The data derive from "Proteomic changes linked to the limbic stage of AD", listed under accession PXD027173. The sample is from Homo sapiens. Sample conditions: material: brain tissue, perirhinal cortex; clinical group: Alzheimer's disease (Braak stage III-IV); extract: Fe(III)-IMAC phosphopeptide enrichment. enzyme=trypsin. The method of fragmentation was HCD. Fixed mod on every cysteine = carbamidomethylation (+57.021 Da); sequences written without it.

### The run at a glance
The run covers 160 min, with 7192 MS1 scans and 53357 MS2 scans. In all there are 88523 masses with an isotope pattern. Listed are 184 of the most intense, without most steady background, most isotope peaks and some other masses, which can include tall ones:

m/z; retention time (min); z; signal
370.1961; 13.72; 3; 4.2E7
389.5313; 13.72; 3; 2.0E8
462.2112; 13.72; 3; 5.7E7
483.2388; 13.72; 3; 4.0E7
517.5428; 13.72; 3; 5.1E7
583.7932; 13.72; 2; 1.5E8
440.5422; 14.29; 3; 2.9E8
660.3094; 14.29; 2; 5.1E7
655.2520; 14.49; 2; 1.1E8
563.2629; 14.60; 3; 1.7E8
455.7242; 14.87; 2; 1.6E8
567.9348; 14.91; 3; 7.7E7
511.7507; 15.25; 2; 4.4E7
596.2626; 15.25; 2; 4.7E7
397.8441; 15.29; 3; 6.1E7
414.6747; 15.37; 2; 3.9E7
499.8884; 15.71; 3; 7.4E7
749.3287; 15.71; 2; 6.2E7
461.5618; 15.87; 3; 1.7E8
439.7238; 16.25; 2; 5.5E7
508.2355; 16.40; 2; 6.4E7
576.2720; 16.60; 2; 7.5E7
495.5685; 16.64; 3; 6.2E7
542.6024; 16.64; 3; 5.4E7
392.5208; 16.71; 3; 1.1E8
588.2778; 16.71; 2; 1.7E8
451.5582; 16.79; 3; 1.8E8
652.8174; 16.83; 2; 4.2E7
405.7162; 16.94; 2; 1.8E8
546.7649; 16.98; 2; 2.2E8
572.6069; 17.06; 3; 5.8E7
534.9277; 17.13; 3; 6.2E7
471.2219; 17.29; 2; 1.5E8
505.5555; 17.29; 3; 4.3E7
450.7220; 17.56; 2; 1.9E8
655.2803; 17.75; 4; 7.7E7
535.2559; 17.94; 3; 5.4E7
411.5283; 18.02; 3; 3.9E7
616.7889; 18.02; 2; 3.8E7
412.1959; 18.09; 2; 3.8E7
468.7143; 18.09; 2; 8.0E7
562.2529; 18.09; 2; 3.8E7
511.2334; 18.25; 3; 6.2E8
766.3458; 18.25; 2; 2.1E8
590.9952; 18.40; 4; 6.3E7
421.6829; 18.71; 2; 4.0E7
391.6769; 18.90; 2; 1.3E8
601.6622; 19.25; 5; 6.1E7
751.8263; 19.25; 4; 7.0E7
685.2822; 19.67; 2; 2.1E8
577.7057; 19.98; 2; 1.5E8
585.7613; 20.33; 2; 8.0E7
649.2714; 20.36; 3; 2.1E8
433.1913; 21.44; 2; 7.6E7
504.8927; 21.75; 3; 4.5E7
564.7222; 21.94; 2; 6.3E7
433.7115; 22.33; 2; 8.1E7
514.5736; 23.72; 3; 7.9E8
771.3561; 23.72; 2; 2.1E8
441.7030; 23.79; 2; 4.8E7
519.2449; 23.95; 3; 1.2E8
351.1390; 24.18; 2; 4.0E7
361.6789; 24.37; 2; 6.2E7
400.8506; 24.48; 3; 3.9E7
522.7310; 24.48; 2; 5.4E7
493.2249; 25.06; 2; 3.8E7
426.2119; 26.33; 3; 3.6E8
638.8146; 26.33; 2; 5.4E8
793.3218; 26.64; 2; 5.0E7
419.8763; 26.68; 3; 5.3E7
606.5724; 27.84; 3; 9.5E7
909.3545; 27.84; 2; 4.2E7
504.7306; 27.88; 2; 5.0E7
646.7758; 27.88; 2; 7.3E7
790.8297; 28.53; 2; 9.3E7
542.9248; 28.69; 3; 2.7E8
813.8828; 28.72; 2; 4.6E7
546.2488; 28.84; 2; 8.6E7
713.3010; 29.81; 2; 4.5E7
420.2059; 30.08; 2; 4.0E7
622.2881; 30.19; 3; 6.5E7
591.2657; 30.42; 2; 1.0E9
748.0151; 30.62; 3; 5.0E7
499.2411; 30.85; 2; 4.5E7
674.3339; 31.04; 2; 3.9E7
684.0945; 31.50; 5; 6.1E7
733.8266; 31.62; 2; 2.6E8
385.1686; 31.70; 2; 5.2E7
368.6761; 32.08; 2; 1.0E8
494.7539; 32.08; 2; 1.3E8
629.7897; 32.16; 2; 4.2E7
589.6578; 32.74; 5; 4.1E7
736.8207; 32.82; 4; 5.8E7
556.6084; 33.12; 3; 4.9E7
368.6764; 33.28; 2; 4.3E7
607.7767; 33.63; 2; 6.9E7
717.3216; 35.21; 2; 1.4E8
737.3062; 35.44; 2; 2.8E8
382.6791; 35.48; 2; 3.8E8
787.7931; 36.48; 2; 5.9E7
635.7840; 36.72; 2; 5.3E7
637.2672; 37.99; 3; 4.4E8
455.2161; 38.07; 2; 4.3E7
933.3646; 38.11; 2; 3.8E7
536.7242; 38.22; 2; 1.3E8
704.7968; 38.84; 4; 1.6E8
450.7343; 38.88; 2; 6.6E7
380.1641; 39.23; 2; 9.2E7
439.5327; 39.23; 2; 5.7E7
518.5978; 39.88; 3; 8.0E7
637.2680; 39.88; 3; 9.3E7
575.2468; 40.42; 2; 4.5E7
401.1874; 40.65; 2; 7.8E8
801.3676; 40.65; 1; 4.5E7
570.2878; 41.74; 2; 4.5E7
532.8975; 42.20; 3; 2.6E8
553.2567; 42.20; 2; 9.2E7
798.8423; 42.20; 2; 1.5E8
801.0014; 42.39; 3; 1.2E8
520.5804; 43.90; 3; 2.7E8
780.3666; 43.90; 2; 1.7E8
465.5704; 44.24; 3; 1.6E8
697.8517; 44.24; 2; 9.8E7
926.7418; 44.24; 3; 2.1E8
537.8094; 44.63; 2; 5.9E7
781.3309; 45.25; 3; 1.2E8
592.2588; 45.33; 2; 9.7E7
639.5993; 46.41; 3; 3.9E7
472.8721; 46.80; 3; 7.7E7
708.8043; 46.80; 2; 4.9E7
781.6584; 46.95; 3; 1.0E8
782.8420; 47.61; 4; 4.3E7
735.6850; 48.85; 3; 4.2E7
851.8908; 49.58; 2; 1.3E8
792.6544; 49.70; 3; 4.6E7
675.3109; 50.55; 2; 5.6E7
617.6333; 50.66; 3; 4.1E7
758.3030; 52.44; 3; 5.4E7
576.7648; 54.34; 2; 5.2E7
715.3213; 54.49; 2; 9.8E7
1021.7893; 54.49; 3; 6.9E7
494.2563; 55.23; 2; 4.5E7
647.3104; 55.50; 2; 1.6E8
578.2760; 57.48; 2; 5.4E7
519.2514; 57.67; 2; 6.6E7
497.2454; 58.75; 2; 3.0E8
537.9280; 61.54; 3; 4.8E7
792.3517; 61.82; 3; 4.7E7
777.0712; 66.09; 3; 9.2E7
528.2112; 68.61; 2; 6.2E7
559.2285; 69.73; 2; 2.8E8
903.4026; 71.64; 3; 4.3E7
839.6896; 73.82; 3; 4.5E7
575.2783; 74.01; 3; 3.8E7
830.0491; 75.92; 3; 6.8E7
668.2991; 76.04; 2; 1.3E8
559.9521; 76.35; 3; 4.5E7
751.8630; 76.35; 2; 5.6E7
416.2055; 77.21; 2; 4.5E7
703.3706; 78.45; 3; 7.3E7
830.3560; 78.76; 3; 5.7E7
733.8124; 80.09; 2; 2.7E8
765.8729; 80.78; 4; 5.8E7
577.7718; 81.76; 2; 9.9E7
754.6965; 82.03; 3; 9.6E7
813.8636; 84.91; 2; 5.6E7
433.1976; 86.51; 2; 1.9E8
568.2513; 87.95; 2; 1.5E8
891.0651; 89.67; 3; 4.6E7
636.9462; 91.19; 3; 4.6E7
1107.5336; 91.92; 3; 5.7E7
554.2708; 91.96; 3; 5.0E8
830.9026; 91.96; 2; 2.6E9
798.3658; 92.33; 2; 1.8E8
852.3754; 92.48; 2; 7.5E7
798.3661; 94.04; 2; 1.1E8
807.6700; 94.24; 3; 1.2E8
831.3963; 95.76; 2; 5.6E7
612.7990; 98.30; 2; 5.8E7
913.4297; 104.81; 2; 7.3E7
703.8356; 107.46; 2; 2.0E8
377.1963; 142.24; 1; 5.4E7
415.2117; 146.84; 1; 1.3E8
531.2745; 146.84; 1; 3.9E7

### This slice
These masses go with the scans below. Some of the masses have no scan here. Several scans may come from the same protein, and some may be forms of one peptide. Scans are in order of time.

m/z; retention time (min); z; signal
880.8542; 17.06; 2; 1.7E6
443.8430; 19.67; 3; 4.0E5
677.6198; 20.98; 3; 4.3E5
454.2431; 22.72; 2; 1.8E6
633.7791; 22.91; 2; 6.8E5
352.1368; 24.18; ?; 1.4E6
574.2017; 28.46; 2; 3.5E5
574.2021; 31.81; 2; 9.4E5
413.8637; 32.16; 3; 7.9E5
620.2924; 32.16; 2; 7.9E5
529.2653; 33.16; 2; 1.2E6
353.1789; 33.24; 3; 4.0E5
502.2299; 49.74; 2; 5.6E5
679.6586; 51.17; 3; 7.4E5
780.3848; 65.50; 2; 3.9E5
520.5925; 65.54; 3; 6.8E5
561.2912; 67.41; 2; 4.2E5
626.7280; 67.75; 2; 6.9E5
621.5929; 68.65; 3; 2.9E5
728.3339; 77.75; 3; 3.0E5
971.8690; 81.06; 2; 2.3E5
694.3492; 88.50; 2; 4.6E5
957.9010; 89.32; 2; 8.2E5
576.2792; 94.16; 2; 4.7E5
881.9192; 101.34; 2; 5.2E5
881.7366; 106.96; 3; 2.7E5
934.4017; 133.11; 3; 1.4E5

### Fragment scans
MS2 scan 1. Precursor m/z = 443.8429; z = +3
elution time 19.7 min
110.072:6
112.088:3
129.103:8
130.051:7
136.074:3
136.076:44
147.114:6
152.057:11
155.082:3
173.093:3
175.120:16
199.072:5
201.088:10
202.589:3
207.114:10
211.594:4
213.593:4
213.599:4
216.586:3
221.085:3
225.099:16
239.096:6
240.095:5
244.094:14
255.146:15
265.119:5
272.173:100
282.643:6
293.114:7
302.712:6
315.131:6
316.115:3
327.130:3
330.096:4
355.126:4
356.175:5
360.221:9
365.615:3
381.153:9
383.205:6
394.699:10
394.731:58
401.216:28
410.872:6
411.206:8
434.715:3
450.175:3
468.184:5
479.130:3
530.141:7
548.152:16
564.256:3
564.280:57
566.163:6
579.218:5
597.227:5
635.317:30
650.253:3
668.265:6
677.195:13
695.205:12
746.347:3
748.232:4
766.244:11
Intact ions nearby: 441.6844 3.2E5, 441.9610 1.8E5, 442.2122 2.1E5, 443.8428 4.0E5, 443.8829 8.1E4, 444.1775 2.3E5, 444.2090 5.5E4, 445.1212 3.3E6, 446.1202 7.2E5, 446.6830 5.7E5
ID: SHS[+79.9663]SSEAYEPR (0.80); SHSS[+79.9663]SEAYEPR (0.20)
Same sequence; the site is what is uncertain.
Protein: Protein AHNAK2 (AHNAK2, Q8IVF2)
Annotated peaks for the first candidate: 110.072 (immonium H), 112.088 (immonium R-NH3), 136.076 (immonium Y), 173.093 (int EA-CO), 175.120 (y1), 201.088 (int EA), 225.099 (b2), 255.146 (y2-NH3), 265.119 (int YE-CO), 272.173 (y2), 282.643 (y4++), 293.114 (int YE), 381.153 (b4-H3PO4), 383.205 (y3-H2O), 401.216 (y3), 468.184 (b5-H3PO4), 479.130 (b4), 548.152 (b5-H2O), 564.280 (y4), 566.163 (b5), 597.227 (b6-H3PO4), 635.317 (y5), 668.265 (b7-H3PO4), 677.195 (b6-H2O), 695.205 (b6), 746.347 (y6-H2O), 748.232 (b7-H2O), 766.244 (b7)

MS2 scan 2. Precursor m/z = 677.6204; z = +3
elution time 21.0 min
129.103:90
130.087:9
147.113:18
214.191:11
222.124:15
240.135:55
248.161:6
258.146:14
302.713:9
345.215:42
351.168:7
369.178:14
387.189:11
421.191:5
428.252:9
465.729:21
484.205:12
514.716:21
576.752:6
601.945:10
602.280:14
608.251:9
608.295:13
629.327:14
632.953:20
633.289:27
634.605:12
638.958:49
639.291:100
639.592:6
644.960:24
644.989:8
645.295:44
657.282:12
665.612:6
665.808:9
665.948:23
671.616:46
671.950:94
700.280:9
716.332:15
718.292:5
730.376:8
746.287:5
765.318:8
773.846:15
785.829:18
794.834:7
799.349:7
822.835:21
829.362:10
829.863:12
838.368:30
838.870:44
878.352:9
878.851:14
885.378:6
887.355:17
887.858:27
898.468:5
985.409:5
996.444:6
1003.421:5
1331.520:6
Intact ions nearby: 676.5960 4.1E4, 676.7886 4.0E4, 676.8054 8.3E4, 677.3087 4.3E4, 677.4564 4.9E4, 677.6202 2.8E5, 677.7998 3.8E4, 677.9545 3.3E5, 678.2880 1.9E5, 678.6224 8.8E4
ID: EKEDTDVADGCRET[+79.9663]PTK (0.99)
Protein: Protein AHNAK2 (AHNAK2, Q8IVF2)
Annotated peaks: 129.103 (y1-H2O), 130.087 (y1-NH3), 147.113 (y1), 240.135 (b2-H2O), 248.161 (y2), 258.146 (b2), 345.215 (y3), 369.178 (b3-H2O), 387.189 (b3), 428.252 (y4-H3PO4), 465.729 (y8-H3PO4++), 484.205 (b4-H2O), 514.716 (y8++), 608.295 (y11-H3PO4++), 634.605 (y16+++), 644.960 (p-H3PO4+++), 645.295 (p-H3PO4+++ 13C), 657.282 (y11++), 665.808 (y12-H3PO4++), 671.616 (p-H2O+++), 671.950 (p-NH3+++), 700.280 (b6-H2O), 716.332 (y13-H3PO4++), 718.292 (b6), 765.318 (y13++), 773.846 (y14-H3PO4++), 794.834 (b14-H3PO4++), 799.349 (b7-H2O), 822.835 (y14++), 838.368 (y15-H3PO4++), 838.870 (y15-H3PO4++ 13C), 878.352 (y15-H2O++), 878.851 (y15-NH3++), 887.355 (y15++), 887.858 (y15++ 13C), 985.409 (b9-H2O), 1003.421 (b9)

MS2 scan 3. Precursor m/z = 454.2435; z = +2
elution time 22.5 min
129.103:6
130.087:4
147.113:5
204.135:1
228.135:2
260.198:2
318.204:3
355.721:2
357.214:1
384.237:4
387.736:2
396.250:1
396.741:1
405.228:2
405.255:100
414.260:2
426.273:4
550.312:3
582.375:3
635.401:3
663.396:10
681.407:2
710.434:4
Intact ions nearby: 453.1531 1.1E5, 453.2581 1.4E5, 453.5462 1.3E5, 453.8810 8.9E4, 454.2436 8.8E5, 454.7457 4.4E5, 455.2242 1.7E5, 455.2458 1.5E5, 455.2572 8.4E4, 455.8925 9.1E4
ID: VQRPS[+79.9663]LK (0.99)
Protein: Protein AHNAK2 (AHNAK2, Q8IVF2) (or a close relative)
Annotated peaks: 129.103 (y1-H2O), 130.087 (y1-NH3), 147.113 (y1), 228.135 (b2), 260.198 (y2), 355.721 (y6-H3PO4++), 384.237 (b3), 405.255 (p-H3PO4++), 426.273 (y4-H3PO4), 550.312 (b5-H3PO4), 582.375 (y5-H3PO4), 663.396 (b6-H3PO4), 710.434 (y6-H3PO4)

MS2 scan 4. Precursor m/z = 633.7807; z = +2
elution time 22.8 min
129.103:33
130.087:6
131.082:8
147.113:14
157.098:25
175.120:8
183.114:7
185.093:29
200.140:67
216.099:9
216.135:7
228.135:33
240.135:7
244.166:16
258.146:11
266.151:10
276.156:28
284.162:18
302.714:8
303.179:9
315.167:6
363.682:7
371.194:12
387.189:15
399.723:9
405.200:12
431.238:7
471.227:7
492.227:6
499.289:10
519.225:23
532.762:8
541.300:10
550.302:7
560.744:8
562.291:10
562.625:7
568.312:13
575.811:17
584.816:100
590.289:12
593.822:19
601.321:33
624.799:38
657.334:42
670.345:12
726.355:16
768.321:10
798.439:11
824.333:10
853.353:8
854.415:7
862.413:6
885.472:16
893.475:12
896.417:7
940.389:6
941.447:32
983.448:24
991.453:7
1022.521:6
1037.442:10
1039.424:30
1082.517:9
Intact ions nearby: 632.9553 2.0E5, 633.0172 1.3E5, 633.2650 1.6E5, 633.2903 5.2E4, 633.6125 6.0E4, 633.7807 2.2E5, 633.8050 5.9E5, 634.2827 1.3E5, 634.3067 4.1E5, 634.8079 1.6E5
ID: NLSQS[+79.9663]PEQQR (0.99)
Protein: Protein TAMALIN (TAMALIN, Q7Z6J2)
Annotated peaks: 175.120 (y1), 200.140 (a2), 228.135 (b2), 303.179 (y2), 315.167 (b3), 363.682 (y6-H3PO4++), 431.238 (y3), 471.227 (y8-H3PO4++), 657.334 (y5), 726.355 (y6-H3PO4), 824.333 (y6), 854.415 (y7-H3PO4), 941.447 (y8-H3PO4), 1039.424 (y8)

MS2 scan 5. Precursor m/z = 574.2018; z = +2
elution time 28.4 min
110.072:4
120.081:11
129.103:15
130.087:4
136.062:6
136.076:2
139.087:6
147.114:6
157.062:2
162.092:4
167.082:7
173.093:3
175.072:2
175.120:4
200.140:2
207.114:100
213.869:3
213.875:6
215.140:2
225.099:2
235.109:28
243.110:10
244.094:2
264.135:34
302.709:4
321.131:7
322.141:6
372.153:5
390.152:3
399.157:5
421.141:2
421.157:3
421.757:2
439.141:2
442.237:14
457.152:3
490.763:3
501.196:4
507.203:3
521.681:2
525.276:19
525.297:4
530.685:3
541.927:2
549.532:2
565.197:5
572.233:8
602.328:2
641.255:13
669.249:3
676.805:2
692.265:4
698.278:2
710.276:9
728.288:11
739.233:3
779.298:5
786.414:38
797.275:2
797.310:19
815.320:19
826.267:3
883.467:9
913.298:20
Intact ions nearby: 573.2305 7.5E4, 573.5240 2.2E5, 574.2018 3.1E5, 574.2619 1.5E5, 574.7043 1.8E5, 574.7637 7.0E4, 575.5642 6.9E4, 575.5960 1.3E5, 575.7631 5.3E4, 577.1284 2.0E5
ID: SFSSS[+79.9663]AEEHS (0.98)
Protein: Small glutamine-rich tetratricopeptide repeat-containing protein beta (SGTB, Q96EQ0)
Annotated peaks: 110.072 (immonium H), 120.081 (immonium F), 157.062 (int SS-H2O), 175.072 (int SS), 207.114 (a2), 225.099 (y2-H2O), 235.109 (b2), 243.110 (y2), 321.131 (y6-H3PO4++), 322.141 (b3), 372.153 (y3), 457.152 (y8++), 501.196 (y4), 521.681 (b9++), 530.685 (y9++), 565.197 (p-H2O++), 572.233 (y5), 641.255 (y6-H3PO4), 728.288 (y7-H3PO4), 739.233 (y6), 815.320 (y8-H3PO4), 826.267 (y7), 913.298 (y8)

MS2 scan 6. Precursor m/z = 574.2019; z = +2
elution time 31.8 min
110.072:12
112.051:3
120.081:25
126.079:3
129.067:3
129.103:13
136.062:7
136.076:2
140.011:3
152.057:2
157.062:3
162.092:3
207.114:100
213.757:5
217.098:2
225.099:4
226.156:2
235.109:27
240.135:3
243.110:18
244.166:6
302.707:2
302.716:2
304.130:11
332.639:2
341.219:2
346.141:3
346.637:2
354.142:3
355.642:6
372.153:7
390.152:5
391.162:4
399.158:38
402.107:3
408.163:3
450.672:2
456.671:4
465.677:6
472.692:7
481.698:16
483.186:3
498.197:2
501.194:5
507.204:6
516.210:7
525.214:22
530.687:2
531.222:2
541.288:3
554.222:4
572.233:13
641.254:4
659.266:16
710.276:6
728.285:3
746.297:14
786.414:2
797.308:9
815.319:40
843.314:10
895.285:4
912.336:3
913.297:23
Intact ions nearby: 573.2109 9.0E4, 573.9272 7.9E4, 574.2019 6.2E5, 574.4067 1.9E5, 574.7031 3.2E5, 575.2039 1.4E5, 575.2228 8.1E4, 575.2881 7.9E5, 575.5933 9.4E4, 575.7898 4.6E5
The same precursor as scan 5, but 3 min later. A modification may sit on another residue here, which would move the fragments between the two sites. The peaks in common include that scan's b2, y2, y3, y4, y5, y8 and y9++.
ID: SFS[+79.9663]SSAEEHS (0.99)
Protein: Small glutamine-rich tetratricopeptide repeat-containing protein beta (SGTB, Q96EQ0)
Annotated peaks: 110.072 (immonium H), 120.081 (immonium F), 207.114 (a2), 217.098 (b2-H2O), 225.099 (y2-H2O), 235.109 (b2), 243.110 (y2), 304.130 (b3-H3PO4), 354.142 (y3-H2O), 372.153 (y3), 391.162 (b4-H3PO4), 402.107 (b3), 408.163 (y8-H3PO4++), 472.692 (b9-H3PO4++), 481.698 (y9-H3PO4++), 483.186 (y4-H2O), 501.194 (y4), 525.214 (p-H3PO4++), 530.687 (y9++), 554.222 (y5-H2O), 572.233 (y5), 641.254 (y6-H2O), 659.266 (y6), 728.285 (y7-H2O), 746.297 (y7), 815.319 (y8-H3PO4), 895.285 (y8-H2O), 913.297 (y8)

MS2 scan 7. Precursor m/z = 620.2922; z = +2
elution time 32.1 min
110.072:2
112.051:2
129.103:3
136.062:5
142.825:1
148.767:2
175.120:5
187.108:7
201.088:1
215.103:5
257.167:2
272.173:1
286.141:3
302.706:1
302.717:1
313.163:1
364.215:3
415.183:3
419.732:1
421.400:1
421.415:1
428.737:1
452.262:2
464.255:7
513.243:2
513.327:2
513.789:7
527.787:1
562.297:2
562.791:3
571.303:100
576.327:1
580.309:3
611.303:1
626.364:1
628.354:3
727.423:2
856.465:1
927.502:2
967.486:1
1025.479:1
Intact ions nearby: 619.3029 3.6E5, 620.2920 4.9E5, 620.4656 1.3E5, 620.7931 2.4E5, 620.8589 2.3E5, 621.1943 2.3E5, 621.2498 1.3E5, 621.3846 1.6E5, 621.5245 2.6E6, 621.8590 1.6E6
ID: DVAEVDT[+79.9663]VRR (0.99)
Protein: Plectin (PLEC, Q15149)
Annotated peaks: 175.120 (y1), 187.108 (a2), 201.088 (int AE), 215.103 (b2), 286.141 (b3), 364.215 (y6-H3PO4++), 415.183 (b4), 428.737 (y7-H3PO4++), 464.255 (y8-H3PO4++), 513.243 (y8++), 513.327 (y4-H3PO4), 513.789 (y9-H3PO4++), 571.303 (p-H3PO4++), 611.303 (y4), 628.354 (y5-H3PO4), 727.423 (y6-H3PO4), 856.465 (y7-H3PO4), 927.502 (y8-H3PO4), 967.486 (b9-H3PO4), 1025.479 (y8)

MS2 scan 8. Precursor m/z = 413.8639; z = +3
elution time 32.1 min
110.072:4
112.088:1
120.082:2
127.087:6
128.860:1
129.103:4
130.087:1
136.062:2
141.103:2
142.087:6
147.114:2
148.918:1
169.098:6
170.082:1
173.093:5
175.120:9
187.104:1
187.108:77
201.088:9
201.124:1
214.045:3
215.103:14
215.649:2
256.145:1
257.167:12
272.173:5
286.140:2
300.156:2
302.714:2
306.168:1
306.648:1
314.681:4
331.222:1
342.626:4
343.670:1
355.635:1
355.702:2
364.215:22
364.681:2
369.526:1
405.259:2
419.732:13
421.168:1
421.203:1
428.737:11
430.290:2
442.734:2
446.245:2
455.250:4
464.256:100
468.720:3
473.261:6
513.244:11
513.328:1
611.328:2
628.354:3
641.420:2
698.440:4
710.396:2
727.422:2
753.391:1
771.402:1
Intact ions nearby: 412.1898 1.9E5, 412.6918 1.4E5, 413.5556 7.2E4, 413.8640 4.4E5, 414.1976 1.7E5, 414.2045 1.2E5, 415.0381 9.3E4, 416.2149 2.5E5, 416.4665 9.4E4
The same neutral mass as scan 7, in a different charge state and at about the same time. The peaks in common include that scan's b2, b3, y1 and y8++.
ID: DVAEVDT[+79.9663]VRR (0.99)
Protein: Plectin (PLEC, Q15149)
Annotated peaks: 112.088 (immonium R-NH3), 173.093 (int AE-CO), 175.120 (y1), 187.108 (a2), 201.088 (int AE), 215.103 (b2), 215.649 (y3++), 257.167 (y4-H3PO4++), 286.140 (b3), 300.156 (int VAE), 314.681 (y5-H3PO4++), 331.222 (y2), 364.215 (y6-H3PO4++), 428.737 (y7-H3PO4++), 430.290 (y3), 464.256 (y8-H3PO4++), 468.720 (y7-H2O++), 513.244 (y8++), 513.328 (y4-H3PO4), 628.354 (y5-H3PO4), 727.422 (y6-H3PO4)

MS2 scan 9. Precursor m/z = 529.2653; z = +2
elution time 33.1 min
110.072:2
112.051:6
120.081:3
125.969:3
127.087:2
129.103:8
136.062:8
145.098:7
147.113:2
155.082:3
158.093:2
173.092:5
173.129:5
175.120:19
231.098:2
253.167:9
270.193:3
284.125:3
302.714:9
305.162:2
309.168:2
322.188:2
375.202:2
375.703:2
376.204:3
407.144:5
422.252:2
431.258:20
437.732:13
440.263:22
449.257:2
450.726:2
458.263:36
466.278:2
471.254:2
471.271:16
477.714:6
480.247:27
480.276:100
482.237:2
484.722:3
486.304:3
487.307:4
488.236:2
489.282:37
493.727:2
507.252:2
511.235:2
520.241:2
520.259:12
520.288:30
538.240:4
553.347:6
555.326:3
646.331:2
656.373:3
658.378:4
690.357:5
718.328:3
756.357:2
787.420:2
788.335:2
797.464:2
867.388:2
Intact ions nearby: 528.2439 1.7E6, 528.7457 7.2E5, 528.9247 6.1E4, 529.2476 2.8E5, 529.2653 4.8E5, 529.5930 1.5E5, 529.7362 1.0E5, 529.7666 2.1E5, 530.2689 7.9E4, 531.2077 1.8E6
ID: IRTS[+79.9663]PTFR (0.90); IRT[+79.9663]SPTFR (0.10)
Same sequence; the site is what is uncertain.
Protein: Large ribosomal subunit protein uL23 (RPL23A, P62750)
Annotated peaks for the first candidate: 120.081 (immonium F), 158.093 (y1-NH3), 175.120 (y1), 253.167 (b2-NH3), 270.193 (b2), 305.162 (y2-NH3), 322.188 (y2), 440.263 (b4-H3PO4), 480.276 (p-H3PO4++), 520.259 (p-H2O++), 520.288 (y4), 538.240 (b4), 690.357 (y6-H3PO4), 718.328 (b6-H2O), 788.335 (y6)

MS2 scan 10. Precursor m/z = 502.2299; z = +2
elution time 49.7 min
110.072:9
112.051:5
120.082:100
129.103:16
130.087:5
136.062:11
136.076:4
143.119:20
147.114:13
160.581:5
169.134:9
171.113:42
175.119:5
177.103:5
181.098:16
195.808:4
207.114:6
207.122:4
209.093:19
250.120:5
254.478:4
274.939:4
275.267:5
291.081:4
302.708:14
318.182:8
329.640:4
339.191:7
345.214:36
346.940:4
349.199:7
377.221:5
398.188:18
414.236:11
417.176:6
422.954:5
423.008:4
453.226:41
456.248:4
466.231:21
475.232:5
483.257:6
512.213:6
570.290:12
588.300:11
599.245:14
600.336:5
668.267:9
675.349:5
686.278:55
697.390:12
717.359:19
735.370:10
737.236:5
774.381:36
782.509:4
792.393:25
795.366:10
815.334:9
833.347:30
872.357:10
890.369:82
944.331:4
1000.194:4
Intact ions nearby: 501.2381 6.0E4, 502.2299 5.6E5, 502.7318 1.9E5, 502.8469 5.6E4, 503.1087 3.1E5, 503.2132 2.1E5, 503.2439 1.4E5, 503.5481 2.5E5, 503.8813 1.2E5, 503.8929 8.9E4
ID: LGFSSS[+79.9663]PTK (0.99)
Protein: Protein AHNAK2 (AHNAK2, Q8IVF2)
Annotated peaks: 120.082 (immonium F), 129.103 (y1-H2O), 130.087 (y1-NH3), 143.119 (a2), 147.114 (y1), 171.113 (b2), 318.182 (b3), 345.214 (y3), 414.236 (y4-H3PO4), 417.176 (y7++), 512.213 (y4), 588.300 (y6-H3PO4), 599.245 (y5), 668.267 (y6-H2O), 686.278 (y6), 735.370 (y7-H3PO4), 792.393 (y8-H3PO4), 815.334 (y7-H2O), 833.347 (y7), 872.357 (y8-H2O), 890.369 (y8)

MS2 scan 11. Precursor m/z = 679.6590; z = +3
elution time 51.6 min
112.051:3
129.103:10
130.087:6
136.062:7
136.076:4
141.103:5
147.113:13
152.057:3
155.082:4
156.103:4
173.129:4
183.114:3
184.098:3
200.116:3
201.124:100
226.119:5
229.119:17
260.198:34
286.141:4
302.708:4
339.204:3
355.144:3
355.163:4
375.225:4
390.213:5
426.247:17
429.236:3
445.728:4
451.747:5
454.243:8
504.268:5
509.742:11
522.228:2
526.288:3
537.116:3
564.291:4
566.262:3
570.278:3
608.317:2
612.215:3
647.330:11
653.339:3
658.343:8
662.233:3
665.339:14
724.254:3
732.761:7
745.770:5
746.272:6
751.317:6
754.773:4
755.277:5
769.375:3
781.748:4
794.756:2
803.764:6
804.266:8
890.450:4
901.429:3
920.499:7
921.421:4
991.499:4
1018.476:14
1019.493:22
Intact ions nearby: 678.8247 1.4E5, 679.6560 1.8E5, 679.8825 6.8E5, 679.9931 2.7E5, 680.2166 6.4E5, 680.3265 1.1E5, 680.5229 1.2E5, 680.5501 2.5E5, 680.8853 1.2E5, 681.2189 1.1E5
ID: RPAEPGGPQEPGLASS[+79.9663]PPGR (0.75); RPAEPGGPQEPGLAS[+79.9663]SPPGR (0.10)
Same sequence; the site is what is uncertain.
Protein: ATP-binding cassette sub-family A member 2 (ABCA2, Q9BZC7)
Annotated peaks for the first candidate: 339.204 (int PGLA), 355.163 (int PQE), 426.247 (y4), 445.728 (b9++), 454.243 (b4), 509.742 (y10++), 566.262 (int PGGPQE), 608.317 (b6), 647.330 (b7-H2O), 653.339 (y7-H3PO4), 665.339 (b7), 751.317 (y7), 890.450 (b9), 920.499 (y10-H3PO4), 921.421 (y9), 991.499 (a10), 1018.476 (y10), 1019.493 (b10)

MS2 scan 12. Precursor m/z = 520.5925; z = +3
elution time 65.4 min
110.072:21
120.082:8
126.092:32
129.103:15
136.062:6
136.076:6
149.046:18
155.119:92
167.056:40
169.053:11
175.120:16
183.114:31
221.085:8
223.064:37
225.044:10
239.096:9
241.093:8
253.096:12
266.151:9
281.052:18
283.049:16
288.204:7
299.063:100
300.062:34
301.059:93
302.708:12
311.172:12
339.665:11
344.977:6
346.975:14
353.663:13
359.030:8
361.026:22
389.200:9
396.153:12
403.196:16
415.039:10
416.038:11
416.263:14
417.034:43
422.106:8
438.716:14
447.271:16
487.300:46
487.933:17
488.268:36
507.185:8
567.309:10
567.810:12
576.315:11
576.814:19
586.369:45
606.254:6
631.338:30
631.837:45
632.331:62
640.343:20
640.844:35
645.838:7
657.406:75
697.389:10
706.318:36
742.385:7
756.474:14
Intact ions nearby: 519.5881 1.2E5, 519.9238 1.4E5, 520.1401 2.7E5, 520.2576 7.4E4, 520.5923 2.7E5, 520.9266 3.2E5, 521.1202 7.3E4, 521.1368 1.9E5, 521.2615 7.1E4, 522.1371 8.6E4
ID: S[+79.9663]LQEEHVAVAQLR (0.99)
Protein: Plectin (PLEC, Q15149)
Annotated peaks: 110.072 (immonium H), 175.120 (y1), 183.114 (b2-H3PO4), 253.096 (a2), 288.204 (y2), 311.172 (b3-H3PO4), 353.663 (b6-H3PO4++), 396.153 (int EEH), 403.196 (b7-H3PO4++), 416.263 (y3), 438.716 (b8-H3PO4++), 447.271 (y8++), 487.300 (y4), 487.933 (p-H3PO4+++), 567.309 (y10-H2O++), 567.810 (y10-H2O++ 13C), 576.315 (y10++), 586.369 (y5), 631.338 (y11-H2O++), 631.837 (y11-H2O++ 13C), 640.343 (y11++), 657.406 (y6), 706.318 (b6-H3PO4), 756.474 (y7)

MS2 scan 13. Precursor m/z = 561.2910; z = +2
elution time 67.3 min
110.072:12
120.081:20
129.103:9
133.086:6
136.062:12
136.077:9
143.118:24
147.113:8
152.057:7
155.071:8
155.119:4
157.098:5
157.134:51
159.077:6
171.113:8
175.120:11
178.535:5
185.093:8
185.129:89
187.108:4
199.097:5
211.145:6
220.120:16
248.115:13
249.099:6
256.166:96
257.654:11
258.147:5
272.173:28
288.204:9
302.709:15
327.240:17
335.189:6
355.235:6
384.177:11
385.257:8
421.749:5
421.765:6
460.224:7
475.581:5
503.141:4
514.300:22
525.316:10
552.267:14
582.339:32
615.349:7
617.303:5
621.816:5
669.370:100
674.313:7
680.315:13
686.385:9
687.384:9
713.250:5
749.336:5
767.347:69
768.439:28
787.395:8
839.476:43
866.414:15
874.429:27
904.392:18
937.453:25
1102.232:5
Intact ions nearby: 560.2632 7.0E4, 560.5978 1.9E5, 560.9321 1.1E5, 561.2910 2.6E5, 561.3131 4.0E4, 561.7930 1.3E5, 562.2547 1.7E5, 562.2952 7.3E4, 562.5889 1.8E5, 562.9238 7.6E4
ID: ALAVSGGT[+79.9663]LPR (0.99)
Protein: Protein TAMALIN (TAMALIN, Q7Z6J2)
Annotated peaks: 143.118 (int AV-CO), 157.134 (a2), 171.113 (int AV), 175.120 (y1), 185.129 (b2), 187.108 (int VS), 211.145 (int LP), 256.166 (b3), 258.147 (int AVS), 272.173 (y2), 327.240 (a4), 335.189 (y7-H3PO4++), 355.235 (b4), 384.177 (y7++), 385.257 (y3), 460.224 (y9-H2O++), 525.316 (y5-H3PO4), 582.339 (y6-H3PO4), 669.370 (y7-H3PO4), 680.315 (y6), 749.336 (y7-H2O), 767.347 (y7), 768.439 (y8-H3PO4), 839.476 (y9-H3PO4), 866.414 (y8), 937.453 (y9)

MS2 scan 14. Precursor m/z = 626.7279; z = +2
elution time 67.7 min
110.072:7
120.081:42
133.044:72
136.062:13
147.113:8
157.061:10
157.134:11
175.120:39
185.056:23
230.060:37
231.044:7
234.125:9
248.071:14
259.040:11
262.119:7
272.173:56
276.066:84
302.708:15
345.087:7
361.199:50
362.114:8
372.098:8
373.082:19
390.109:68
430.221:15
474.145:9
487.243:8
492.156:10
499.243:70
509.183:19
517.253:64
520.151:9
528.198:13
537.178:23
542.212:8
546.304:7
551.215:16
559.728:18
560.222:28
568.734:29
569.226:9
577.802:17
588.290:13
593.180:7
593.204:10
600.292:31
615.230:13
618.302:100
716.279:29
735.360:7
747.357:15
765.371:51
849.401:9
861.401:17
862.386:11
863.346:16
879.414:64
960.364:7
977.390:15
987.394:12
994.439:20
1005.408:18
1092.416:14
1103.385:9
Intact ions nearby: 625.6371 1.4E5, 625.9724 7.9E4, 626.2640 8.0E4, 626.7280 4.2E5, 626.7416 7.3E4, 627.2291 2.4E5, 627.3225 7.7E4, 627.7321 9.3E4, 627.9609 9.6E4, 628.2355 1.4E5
ID: CDNFTSS[+79.9663]WR (0.99)
Protein: Plectin (PLEC, Q15149)
Annotated peaks: 120.081 (immonium F), 133.044 (a1), 175.120 (y1), 234.125 (int NF-CO), 248.071 (a2), 262.119 (int NF), 276.066 (b2), 361.199 (y2), 362.114 (a3), 372.098 (b3-H2O), 373.082 (b3-NH3), 390.109 (b3), 430.221 (y3-H3PO4), 509.183 (a4), 517.253 (y4-H3PO4), 520.151 (b4-NH3), 528.198 (y3), 537.178 (b4), 615.230 (y4), 618.302 (y5-H3PO4), 716.279 (y5), 765.371 (y6-H3PO4), 863.346 (y6), 879.414 (y7-H3PO4), 960.364 (y7-NH3), 977.390 (y7), 994.439 (y8-H3PO4), 1092.416 (y8)

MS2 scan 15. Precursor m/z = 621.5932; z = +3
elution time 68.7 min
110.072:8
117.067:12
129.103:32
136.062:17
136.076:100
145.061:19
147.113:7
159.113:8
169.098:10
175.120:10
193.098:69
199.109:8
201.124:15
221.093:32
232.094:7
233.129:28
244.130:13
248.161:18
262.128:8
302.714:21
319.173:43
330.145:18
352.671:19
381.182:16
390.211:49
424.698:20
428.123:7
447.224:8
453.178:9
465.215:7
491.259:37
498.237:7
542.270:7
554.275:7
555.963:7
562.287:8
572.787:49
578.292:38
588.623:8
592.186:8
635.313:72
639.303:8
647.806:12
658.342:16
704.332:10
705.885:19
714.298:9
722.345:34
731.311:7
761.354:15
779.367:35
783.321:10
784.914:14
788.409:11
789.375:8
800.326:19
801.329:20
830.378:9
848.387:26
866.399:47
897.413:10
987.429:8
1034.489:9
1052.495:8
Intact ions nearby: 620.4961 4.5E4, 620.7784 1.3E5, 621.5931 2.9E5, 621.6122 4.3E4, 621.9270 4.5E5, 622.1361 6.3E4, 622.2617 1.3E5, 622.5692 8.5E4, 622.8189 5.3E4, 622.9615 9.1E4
ID: GYYS[+79.9663]PYSVSGSGSTAGSR (0.50); GYYSPYS[+79.9663]VSGSGSTAGSR (0.40); GYYSPYSVS[+79.9663]GSGSTAGSR (0.10)
Same sequence; the site is what is uncertain.
Protein: Plectin (PLEC, Q15149)
Annotated peaks for the first candidate: 117.067 (int SG-CO), 136.076 (immonium Y), 145.061 (int SG), 175.120 (y1), 193.098 (a2), 221.093 (b2), 232.094 (int SGS), 244.130 (int VSG), 319.173 (y3), 352.671 (y8-H2O++), 381.182 (y9-H2O++), 390.211 (y4), 424.698 (y10-H2O++), 428.123 (int YS[+79.9663]P), 447.224 (int PYSV), 453.178 (b4-H3PO4), 491.259 (y5), 578.292 (y6), 635.313 (y7), 647.806 (y14-H2O++), 704.332 (y8-H2O), 722.345 (y8), 731.311 (y15-H2O++), 761.354 (y9-H2O), 779.367 (y9), 800.326 (b7-H3PO4), 848.387 (y10-H2O), 866.399 (y10), 1034.489 (y12-H2O), 1052.495 (y12)

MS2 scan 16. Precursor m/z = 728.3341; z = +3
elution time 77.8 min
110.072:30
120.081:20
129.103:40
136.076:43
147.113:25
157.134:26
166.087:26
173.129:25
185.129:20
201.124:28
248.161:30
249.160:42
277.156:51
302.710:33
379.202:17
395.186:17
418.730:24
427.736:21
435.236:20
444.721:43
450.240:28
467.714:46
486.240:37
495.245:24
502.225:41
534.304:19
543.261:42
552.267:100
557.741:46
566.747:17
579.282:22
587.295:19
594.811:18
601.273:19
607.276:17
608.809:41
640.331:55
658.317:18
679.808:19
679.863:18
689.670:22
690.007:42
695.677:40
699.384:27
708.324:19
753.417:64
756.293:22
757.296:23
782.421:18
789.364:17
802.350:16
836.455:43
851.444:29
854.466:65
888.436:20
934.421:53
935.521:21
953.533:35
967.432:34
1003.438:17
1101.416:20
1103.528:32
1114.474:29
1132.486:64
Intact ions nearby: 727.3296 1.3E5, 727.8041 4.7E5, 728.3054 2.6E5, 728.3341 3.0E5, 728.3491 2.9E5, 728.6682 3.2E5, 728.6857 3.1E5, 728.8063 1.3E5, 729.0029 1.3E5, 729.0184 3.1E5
ID: KPDAEVLTVES[+79.9663]PEEEAMTK (0.99)
Protein: Protein AHNAK2 (AHNAK2, Q8IVF2)
Annotated peaks: 129.103 (y1-H2O), 147.113 (y1), 248.161 (y2), 379.202 (y3), 418.730 (b8-H2O++), 427.736 (b8++), 450.240 (y4), 467.714 (y8++), 502.225 (y9-H3PO4++), 566.747 (y10-H3PO4++), 579.282 (y5), 640.331 (b6), 695.677 (p-H3PO4+++), 708.324 (y6), 753.417 (b7), 836.455 (b8-H2O), 854.466 (b8), 934.421 (y8), 935.521 (b9-H2O), 953.533 (b9), 1003.438 (y9-H3PO4), 1101.416 (y9), 1132.486 (y10-H3PO4)

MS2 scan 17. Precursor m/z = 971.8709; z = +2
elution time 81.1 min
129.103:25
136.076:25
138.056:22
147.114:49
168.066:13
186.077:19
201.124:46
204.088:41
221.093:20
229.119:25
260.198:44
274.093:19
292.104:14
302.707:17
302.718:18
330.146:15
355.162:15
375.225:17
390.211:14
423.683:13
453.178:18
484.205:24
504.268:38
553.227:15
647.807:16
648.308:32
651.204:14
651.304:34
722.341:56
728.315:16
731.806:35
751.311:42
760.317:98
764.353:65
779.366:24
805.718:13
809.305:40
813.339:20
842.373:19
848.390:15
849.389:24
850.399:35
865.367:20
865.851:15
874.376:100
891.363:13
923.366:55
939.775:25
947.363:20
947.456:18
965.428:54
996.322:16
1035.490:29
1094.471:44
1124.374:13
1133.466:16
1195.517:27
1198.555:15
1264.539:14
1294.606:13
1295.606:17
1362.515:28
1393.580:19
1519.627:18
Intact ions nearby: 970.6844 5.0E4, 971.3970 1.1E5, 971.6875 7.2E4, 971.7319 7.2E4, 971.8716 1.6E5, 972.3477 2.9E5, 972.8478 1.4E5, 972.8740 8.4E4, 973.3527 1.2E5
ID: GYYS[+79.9663]PYSVS[+79.9663]GSGSTAGSR (0.85)
Protein: Plectin (PLEC, Q15149)
Annotated peaks: 136.076 (immonium Y), 221.093 (b2), 390.211 (y4), 453.178 (b4-H3PO4), 647.807 (y14-H3PO4++), 722.341 (y8), 779.366 (y9), 848.390 (y10-H3PO4), 947.456 (y11-H3PO4), 1294.606 (y14-H3PO4), 1295.606 (y14-H3PO4 13C)

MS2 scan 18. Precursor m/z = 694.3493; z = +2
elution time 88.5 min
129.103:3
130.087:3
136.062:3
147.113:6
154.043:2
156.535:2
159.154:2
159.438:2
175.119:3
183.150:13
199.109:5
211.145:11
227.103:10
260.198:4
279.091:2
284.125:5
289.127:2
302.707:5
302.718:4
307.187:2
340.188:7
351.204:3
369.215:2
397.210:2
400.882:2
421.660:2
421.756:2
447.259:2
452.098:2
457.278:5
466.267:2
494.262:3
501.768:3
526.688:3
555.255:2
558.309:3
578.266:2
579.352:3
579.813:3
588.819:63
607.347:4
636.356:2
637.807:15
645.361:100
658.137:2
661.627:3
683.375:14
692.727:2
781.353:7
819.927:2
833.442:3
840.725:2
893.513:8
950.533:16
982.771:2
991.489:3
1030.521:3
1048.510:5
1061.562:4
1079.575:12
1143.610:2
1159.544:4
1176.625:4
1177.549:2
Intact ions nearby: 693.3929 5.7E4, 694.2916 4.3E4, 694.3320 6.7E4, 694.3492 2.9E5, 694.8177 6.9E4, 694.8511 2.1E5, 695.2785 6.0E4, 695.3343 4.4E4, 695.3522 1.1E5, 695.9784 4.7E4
ID: LPEGPLPEGAS[+79.9663]LK (0.99)
Protein: Protein AHNAK2 (AHNAK2, Q8IVF2)
Annotated peaks: 129.103 (y1-H2O), 130.087 (y1-NH3), 147.113 (y1), 183.150 (a2), 199.109 (int PE-CO), 211.145 (b2), 227.103 (int PE), 260.198 (y2), 284.125 (int PEG), 340.188 (b3), 369.215 (a4), 397.210 (b4), 447.259 (y9-H3PO4++), 457.278 (y5-H3PO4), 466.267 (a5), 494.262 (b5), 555.255 (y5), 579.352 (a6), 588.819 (y12-H3PO4++), 607.347 (b6), 637.807 (y12++), 645.361 (p-H3PO4++), 683.375 (y7-H3PO4), 781.353 (y7), 833.442 (b8), 893.513 (y9-H3PO4), 950.533 (y10-H3PO4), 991.489 (y9), 1030.521 (b11-H3PO4), 1048.510 (y10), 1079.575 (y11-H3PO4), 1143.610 (b12-H3PO4), 1159.544 (y11-H2O), 1176.625 (y12-H3PO4), 1177.549 (y11)

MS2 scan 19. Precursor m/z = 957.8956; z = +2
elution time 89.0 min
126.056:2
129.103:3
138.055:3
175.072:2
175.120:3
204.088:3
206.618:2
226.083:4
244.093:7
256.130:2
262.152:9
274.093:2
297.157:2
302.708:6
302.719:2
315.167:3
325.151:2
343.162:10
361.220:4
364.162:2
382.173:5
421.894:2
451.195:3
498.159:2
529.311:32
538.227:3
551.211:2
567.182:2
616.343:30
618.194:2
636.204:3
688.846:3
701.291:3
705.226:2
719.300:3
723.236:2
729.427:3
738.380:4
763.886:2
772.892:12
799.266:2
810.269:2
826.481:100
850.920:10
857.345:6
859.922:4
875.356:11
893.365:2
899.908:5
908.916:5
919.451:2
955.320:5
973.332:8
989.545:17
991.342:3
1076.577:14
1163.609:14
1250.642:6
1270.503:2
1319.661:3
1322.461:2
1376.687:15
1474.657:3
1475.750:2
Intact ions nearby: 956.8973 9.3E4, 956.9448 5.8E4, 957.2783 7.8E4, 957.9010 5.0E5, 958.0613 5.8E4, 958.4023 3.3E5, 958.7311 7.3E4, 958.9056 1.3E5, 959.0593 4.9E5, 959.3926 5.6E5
ID: SSS[+79.9663]VGS[+79.9663]SSSYPISPAVSR (0.75); SS[+79.9663]SVGS[+79.9663]SSSYPISPAVSR (0.10); S[+79.9663]SSVGS[+79.9663]SSSYPISPAVSR (0.05)
Same sequence; the site is what is uncertain.
Protein: Plectin (PLEC, Q15149)
Annotated peaks for the first candidate: 175.072 (b2), 175.120 (y1), 244.093 (b3-H3PO4), 256.130 (int SPA), 262.152 (y2), 343.162 (b4-H3PO4), 361.220 (y3), 498.159 (b5), 529.311 (y5), 567.182 (b6-H3PO4), 616.343 (y6), 688.846 (y14-H3PO4++), 729.427 (y7), 738.380 (y15-H3PO4++), 826.481 (y8), 908.916 (p-H3PO4++), 989.545 (y9), 991.342 (b10-H3PO4), 1076.577 (y10), 1163.609 (y11), 1250.642 (y12), 1319.661 (y13-H3PO4), 1376.687 (y14-H3PO4), 1474.657 (y14), 1475.750 (y15-H3PO4)

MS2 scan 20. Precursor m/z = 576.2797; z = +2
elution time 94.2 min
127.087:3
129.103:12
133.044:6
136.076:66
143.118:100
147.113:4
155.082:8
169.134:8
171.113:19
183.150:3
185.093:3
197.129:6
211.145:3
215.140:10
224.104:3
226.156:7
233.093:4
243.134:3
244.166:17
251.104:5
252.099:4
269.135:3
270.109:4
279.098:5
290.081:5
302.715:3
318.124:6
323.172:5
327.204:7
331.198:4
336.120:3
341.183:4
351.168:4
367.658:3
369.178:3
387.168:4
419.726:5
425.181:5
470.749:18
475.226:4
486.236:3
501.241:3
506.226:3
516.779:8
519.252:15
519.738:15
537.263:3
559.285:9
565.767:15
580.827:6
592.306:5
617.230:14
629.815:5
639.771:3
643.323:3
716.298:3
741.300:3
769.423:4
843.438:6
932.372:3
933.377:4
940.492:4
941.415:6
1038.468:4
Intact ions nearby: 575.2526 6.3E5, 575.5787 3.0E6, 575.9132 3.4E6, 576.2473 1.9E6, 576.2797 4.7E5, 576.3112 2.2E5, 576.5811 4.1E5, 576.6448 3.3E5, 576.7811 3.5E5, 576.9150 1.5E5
ID: IPSLGWS[+79.9663]PSK (0.75); IPSLGWS[+79.9663]SPK (0.15)
The peaks leave doubt about the order of one residue pair.
Protein: Protein AHNAK2 (AHNAK2, Q8IVF2), if the peptide is right
Annotated peaks for the first candidate: 129.103 (y1-H2O), 147.113 (y1), 183.150 (a2), 211.145 (b2), 331.198 (y3), 470.749 (y9-H3PO4++), 519.738 (y9++), 643.323 (y6-H3PO4), 741.300 (y6), 843.438 (y8-H3PO4), 940.492 (y9-H3PO4), 941.415 (y8), 1038.468 (y9)

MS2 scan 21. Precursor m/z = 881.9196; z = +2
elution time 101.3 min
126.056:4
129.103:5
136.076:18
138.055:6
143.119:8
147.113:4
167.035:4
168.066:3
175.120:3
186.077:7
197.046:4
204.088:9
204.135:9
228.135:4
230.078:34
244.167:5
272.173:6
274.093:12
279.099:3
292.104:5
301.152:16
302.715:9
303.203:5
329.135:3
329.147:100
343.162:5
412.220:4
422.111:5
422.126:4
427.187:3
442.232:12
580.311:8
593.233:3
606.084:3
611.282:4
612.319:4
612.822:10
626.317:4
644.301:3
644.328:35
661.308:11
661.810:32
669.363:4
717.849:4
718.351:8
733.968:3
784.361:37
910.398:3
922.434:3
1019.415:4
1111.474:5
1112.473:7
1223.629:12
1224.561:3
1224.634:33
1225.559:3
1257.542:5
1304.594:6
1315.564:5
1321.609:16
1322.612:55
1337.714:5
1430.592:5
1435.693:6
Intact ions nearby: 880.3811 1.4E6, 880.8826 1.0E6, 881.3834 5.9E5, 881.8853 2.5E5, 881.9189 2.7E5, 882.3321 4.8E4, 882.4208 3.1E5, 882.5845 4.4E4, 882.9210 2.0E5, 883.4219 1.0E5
ID: NDVLPLSNS[+79.9663]VPEDVGK (0.90); NDVLPLS[+79.9663]NSVPEDVGK (0.05)
Same sequence; the site is what is uncertain.
Protein: Small glutamine-rich tetratricopeptide repeat-containing protein beta (SGTB, Q96EQ0)
Annotated peaks for the first candidate: 129.103 (y1-H2O), 147.113 (y1), 204.135 (y2), 230.078 (b2), 301.152 (a3), 303.203 (y3), 329.147 (b3), 412.220 (int PLSN), 442.232 (b4), 612.319 (y12-H3PO4++), 626.317 (y6-H2O), 644.328 (y6), 661.308 (y12++), 717.849 (y13++), 910.398 (y8), 1111.474 (y10), 1223.629 (y12-H3PO4), 1224.561 (y11), 1225.559 (y11 13C), 1304.594 (y12-NH3), 1321.609 (y12)

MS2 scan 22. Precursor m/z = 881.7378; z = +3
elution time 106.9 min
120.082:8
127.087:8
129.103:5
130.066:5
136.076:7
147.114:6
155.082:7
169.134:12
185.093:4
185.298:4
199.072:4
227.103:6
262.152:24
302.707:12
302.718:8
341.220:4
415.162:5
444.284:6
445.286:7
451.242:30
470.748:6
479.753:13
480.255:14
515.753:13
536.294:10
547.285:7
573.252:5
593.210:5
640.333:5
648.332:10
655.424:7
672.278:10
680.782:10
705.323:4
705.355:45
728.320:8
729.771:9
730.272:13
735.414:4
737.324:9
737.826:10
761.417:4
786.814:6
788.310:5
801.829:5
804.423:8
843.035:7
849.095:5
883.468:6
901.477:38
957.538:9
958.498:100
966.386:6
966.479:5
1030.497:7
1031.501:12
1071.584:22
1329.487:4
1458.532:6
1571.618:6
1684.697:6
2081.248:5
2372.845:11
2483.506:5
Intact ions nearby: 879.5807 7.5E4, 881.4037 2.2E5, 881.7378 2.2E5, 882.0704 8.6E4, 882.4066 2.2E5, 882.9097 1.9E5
ID: ESFS[+79.9663]PEEKEEGELIGPVGTGLDSR isolated at M+1 (0.80); ES[+79.9663]FSPEEKEEGELIGPVGTGLDSR isolated at M+1 (0.10)
Same sequence; the site is what is uncertain.
Protein: Protein AHNAK2 (AHNAK2, Q8IVF2)
Annotated peaks for the first candidate: 120.082 (immonium F), 127.087 (int GP-CO), 155.082 (int GP), 199.072 (b2-H2O), 227.103 (int PE), 262.152 (y2), 451.242 (y9++), 470.748 (y10-H2O++), 479.753 (y10++), 480.255 (y10++ 13C), 536.294 (y11++), 547.285 (y5), 648.332 (y6), 680.782 (b12-H3PO4++), 705.355 (y7), 729.771 (b12++), 730.272 (b12++ 13C), 737.324 (b13-H3PO4++), 737.826 (b13-H3PO4++ 13C), 788.310 (b7-H3PO4), 804.423 (y8), 883.468 (y9-H2O), 901.477 (y9), 958.498 (y10), 1071.584 (y11), 1329.487 (b11), 1458.532 (b12), 1571.618 (b13), 1684.697 (b14)

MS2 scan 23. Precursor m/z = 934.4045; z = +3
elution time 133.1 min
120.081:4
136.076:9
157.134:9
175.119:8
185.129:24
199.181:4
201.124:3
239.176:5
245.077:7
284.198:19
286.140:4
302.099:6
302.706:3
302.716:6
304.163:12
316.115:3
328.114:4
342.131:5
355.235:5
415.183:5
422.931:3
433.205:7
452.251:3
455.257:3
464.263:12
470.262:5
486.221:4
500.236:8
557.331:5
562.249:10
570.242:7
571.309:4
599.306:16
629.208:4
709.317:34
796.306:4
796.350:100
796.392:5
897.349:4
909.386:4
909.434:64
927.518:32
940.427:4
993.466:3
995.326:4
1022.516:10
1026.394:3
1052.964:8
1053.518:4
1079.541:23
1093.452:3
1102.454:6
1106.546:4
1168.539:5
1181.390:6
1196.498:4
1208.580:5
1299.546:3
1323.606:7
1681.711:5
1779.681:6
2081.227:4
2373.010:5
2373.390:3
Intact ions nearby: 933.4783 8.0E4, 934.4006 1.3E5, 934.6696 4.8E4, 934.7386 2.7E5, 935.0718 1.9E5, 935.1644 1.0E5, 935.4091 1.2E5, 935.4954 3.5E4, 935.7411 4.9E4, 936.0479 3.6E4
ID: ALVADEPEDLDT[+79.9663]EDEGLISFEEER (0.99)
Protein: ATP-binding cassette sub-family A member 2 (ABCA2, Q9BZC7)
Annotated peaks: 120.081 (immonium F), 157.134 (a2), 175.119 (y1), 185.129 (b2), 201.124 (int IS), 245.077 (int DE), 284.198 (b3), 286.140 (int VAD), 302.099 (int DEG), 304.163 (y2), 316.115 (int ADE), 342.131 (int DEP), 355.235 (b4), 415.183 (int VADE), 433.205 (y3), 452.251 (b5-H2O), 470.262 (b5), 562.249 (y4), 570.242 (int PEDLD), 571.309 (a6), 599.306 (b6), 709.317 (y5), 796.350 (y6), 909.434 (y7), 940.427 (b9), 1022.516 (y8), 1052.964 (y18-H3PO4++), 1053.518 (b10), 1079.541 (y9), 1093.452 (y18-NH3++), 1168.539 (b11), 1208.580 (y10), 1323.606 (y11), 1681.711 (b16-H3PO4), 1779.681 (b16)

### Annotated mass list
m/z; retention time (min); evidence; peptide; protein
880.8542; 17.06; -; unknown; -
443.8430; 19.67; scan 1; SHS[+79.9663]SSEAYEPR (site uncertain); AHNAK2
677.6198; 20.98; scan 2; EKEDTDVADGCRET[+79.9663]PTK; AHNAK2
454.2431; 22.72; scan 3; VQRPS[+79.9663]LK; AHNAK2 (or a close relative)
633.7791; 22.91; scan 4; NLSQS[+79.9663]PEQQR; TAMALIN
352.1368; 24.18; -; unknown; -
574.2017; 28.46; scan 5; SFSSS[+79.9663]AEEHS; SGTB
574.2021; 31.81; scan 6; SFS[+79.9663]SSAEEHS; SGTB
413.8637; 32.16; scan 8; DVAEVDT[+79.9663]VRR; PLEC
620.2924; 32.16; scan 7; DVAEVDT[+79.9663]VRR; PLEC
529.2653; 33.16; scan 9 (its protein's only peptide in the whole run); IRTS[+79.9663]PTFR (site uncertain); RPL23A (rests on one peptide)
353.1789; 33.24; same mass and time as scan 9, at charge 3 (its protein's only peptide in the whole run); IRTS[+79.9663]PTFR (site uncertain); RPL23A (rests on one peptide)
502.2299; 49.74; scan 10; LGFSSS[+79.9663]PTK; AHNAK2
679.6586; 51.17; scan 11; RPAEPGGPQEPGLASS[+79.9663]PPGR (site uncertain); ABCA2
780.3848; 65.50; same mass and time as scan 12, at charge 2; S[+79.9663]LQEEHVAVAQLR; PLEC
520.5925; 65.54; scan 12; S[+79.9663]LQEEHVAVAQLR; PLEC
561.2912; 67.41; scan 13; ALAVSGGT[+79.9663]LPR; TAMALIN
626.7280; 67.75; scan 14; CDNFTSS[+79.9663]WR; PLEC
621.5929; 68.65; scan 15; GYYS[+79.9663]PYSVSGSGSTAGSR (site uncertain); PLEC
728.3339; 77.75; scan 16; KPDAEVLTVES[+79.9663]PEEEAMTK; AHNAK2
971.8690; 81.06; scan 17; GYYS[+79.9663]PYSVS[+79.9663]GSGSTAGSR; PLEC
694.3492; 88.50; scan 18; LPEGPLPEGAS[+79.9663]LK; AHNAK2
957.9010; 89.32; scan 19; SSS[+79.9663]VGS[+79.9663]SSSYPISPAVSR (site uncertain); PLEC
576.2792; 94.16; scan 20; IPSLGWS[+79.9663]PSK (uncertain); AHNAK2, if the peptide is right
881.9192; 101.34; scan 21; NDVLPLSNS[+79.9663]VPEDVGK (site uncertain); SGTB
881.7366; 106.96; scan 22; ESFS[+79.9663]PEEKEEGELIGPVGTGLDSR isolated at M+1 (site uncertain); AHNAK2
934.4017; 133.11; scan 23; ALVADEPEDLDT[+79.9663]EDEGLISFEEER; ABCA2

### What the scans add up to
- Scans 1, 2, 3, 10, 16, 18 and 22: 7 peptides of Protein AHNAK2 (AHNAK2, Q8IVF2). These scans cover residues 215-231, 278-288, 743-755, 761-767, 5165-5183, 5702-5710 and 5738-5761 of its 5795 residues. 1 of the peptides could also come from a close relative. Scan 20 may belong here too.
- Scans 4 and 13: 2 peptides of Protein TAMALIN (TAMALIN, Q7Z6J2). These scans cover residues 70-80 and 90-99 of its 395 residues.
- Scans 5, 6 and 21: 2 peptides of Small glutamine-rich tetratricopeptide repeat-containing protein beta (SGTB, Q96EQ0). These scans cover residues 69-84 and 295-304 of its 304 residues.
- Scans 7, 8, 12, 14, 15, 17 and 19: 5 peptides of Plectin (PLEC, Q15149). These scans cover residues 317-325, 1732-1744, 3146-3155, 4384-4401 and 4610-4627 of its 4684 residues.
- Scans 11 and 23: 2 peptides of ATP-binding cassette sub-family A member 2 (ABCA2, Q9BZC7). These scans cover residues 1223-1242 and 2401-2424 of its 2435 residues.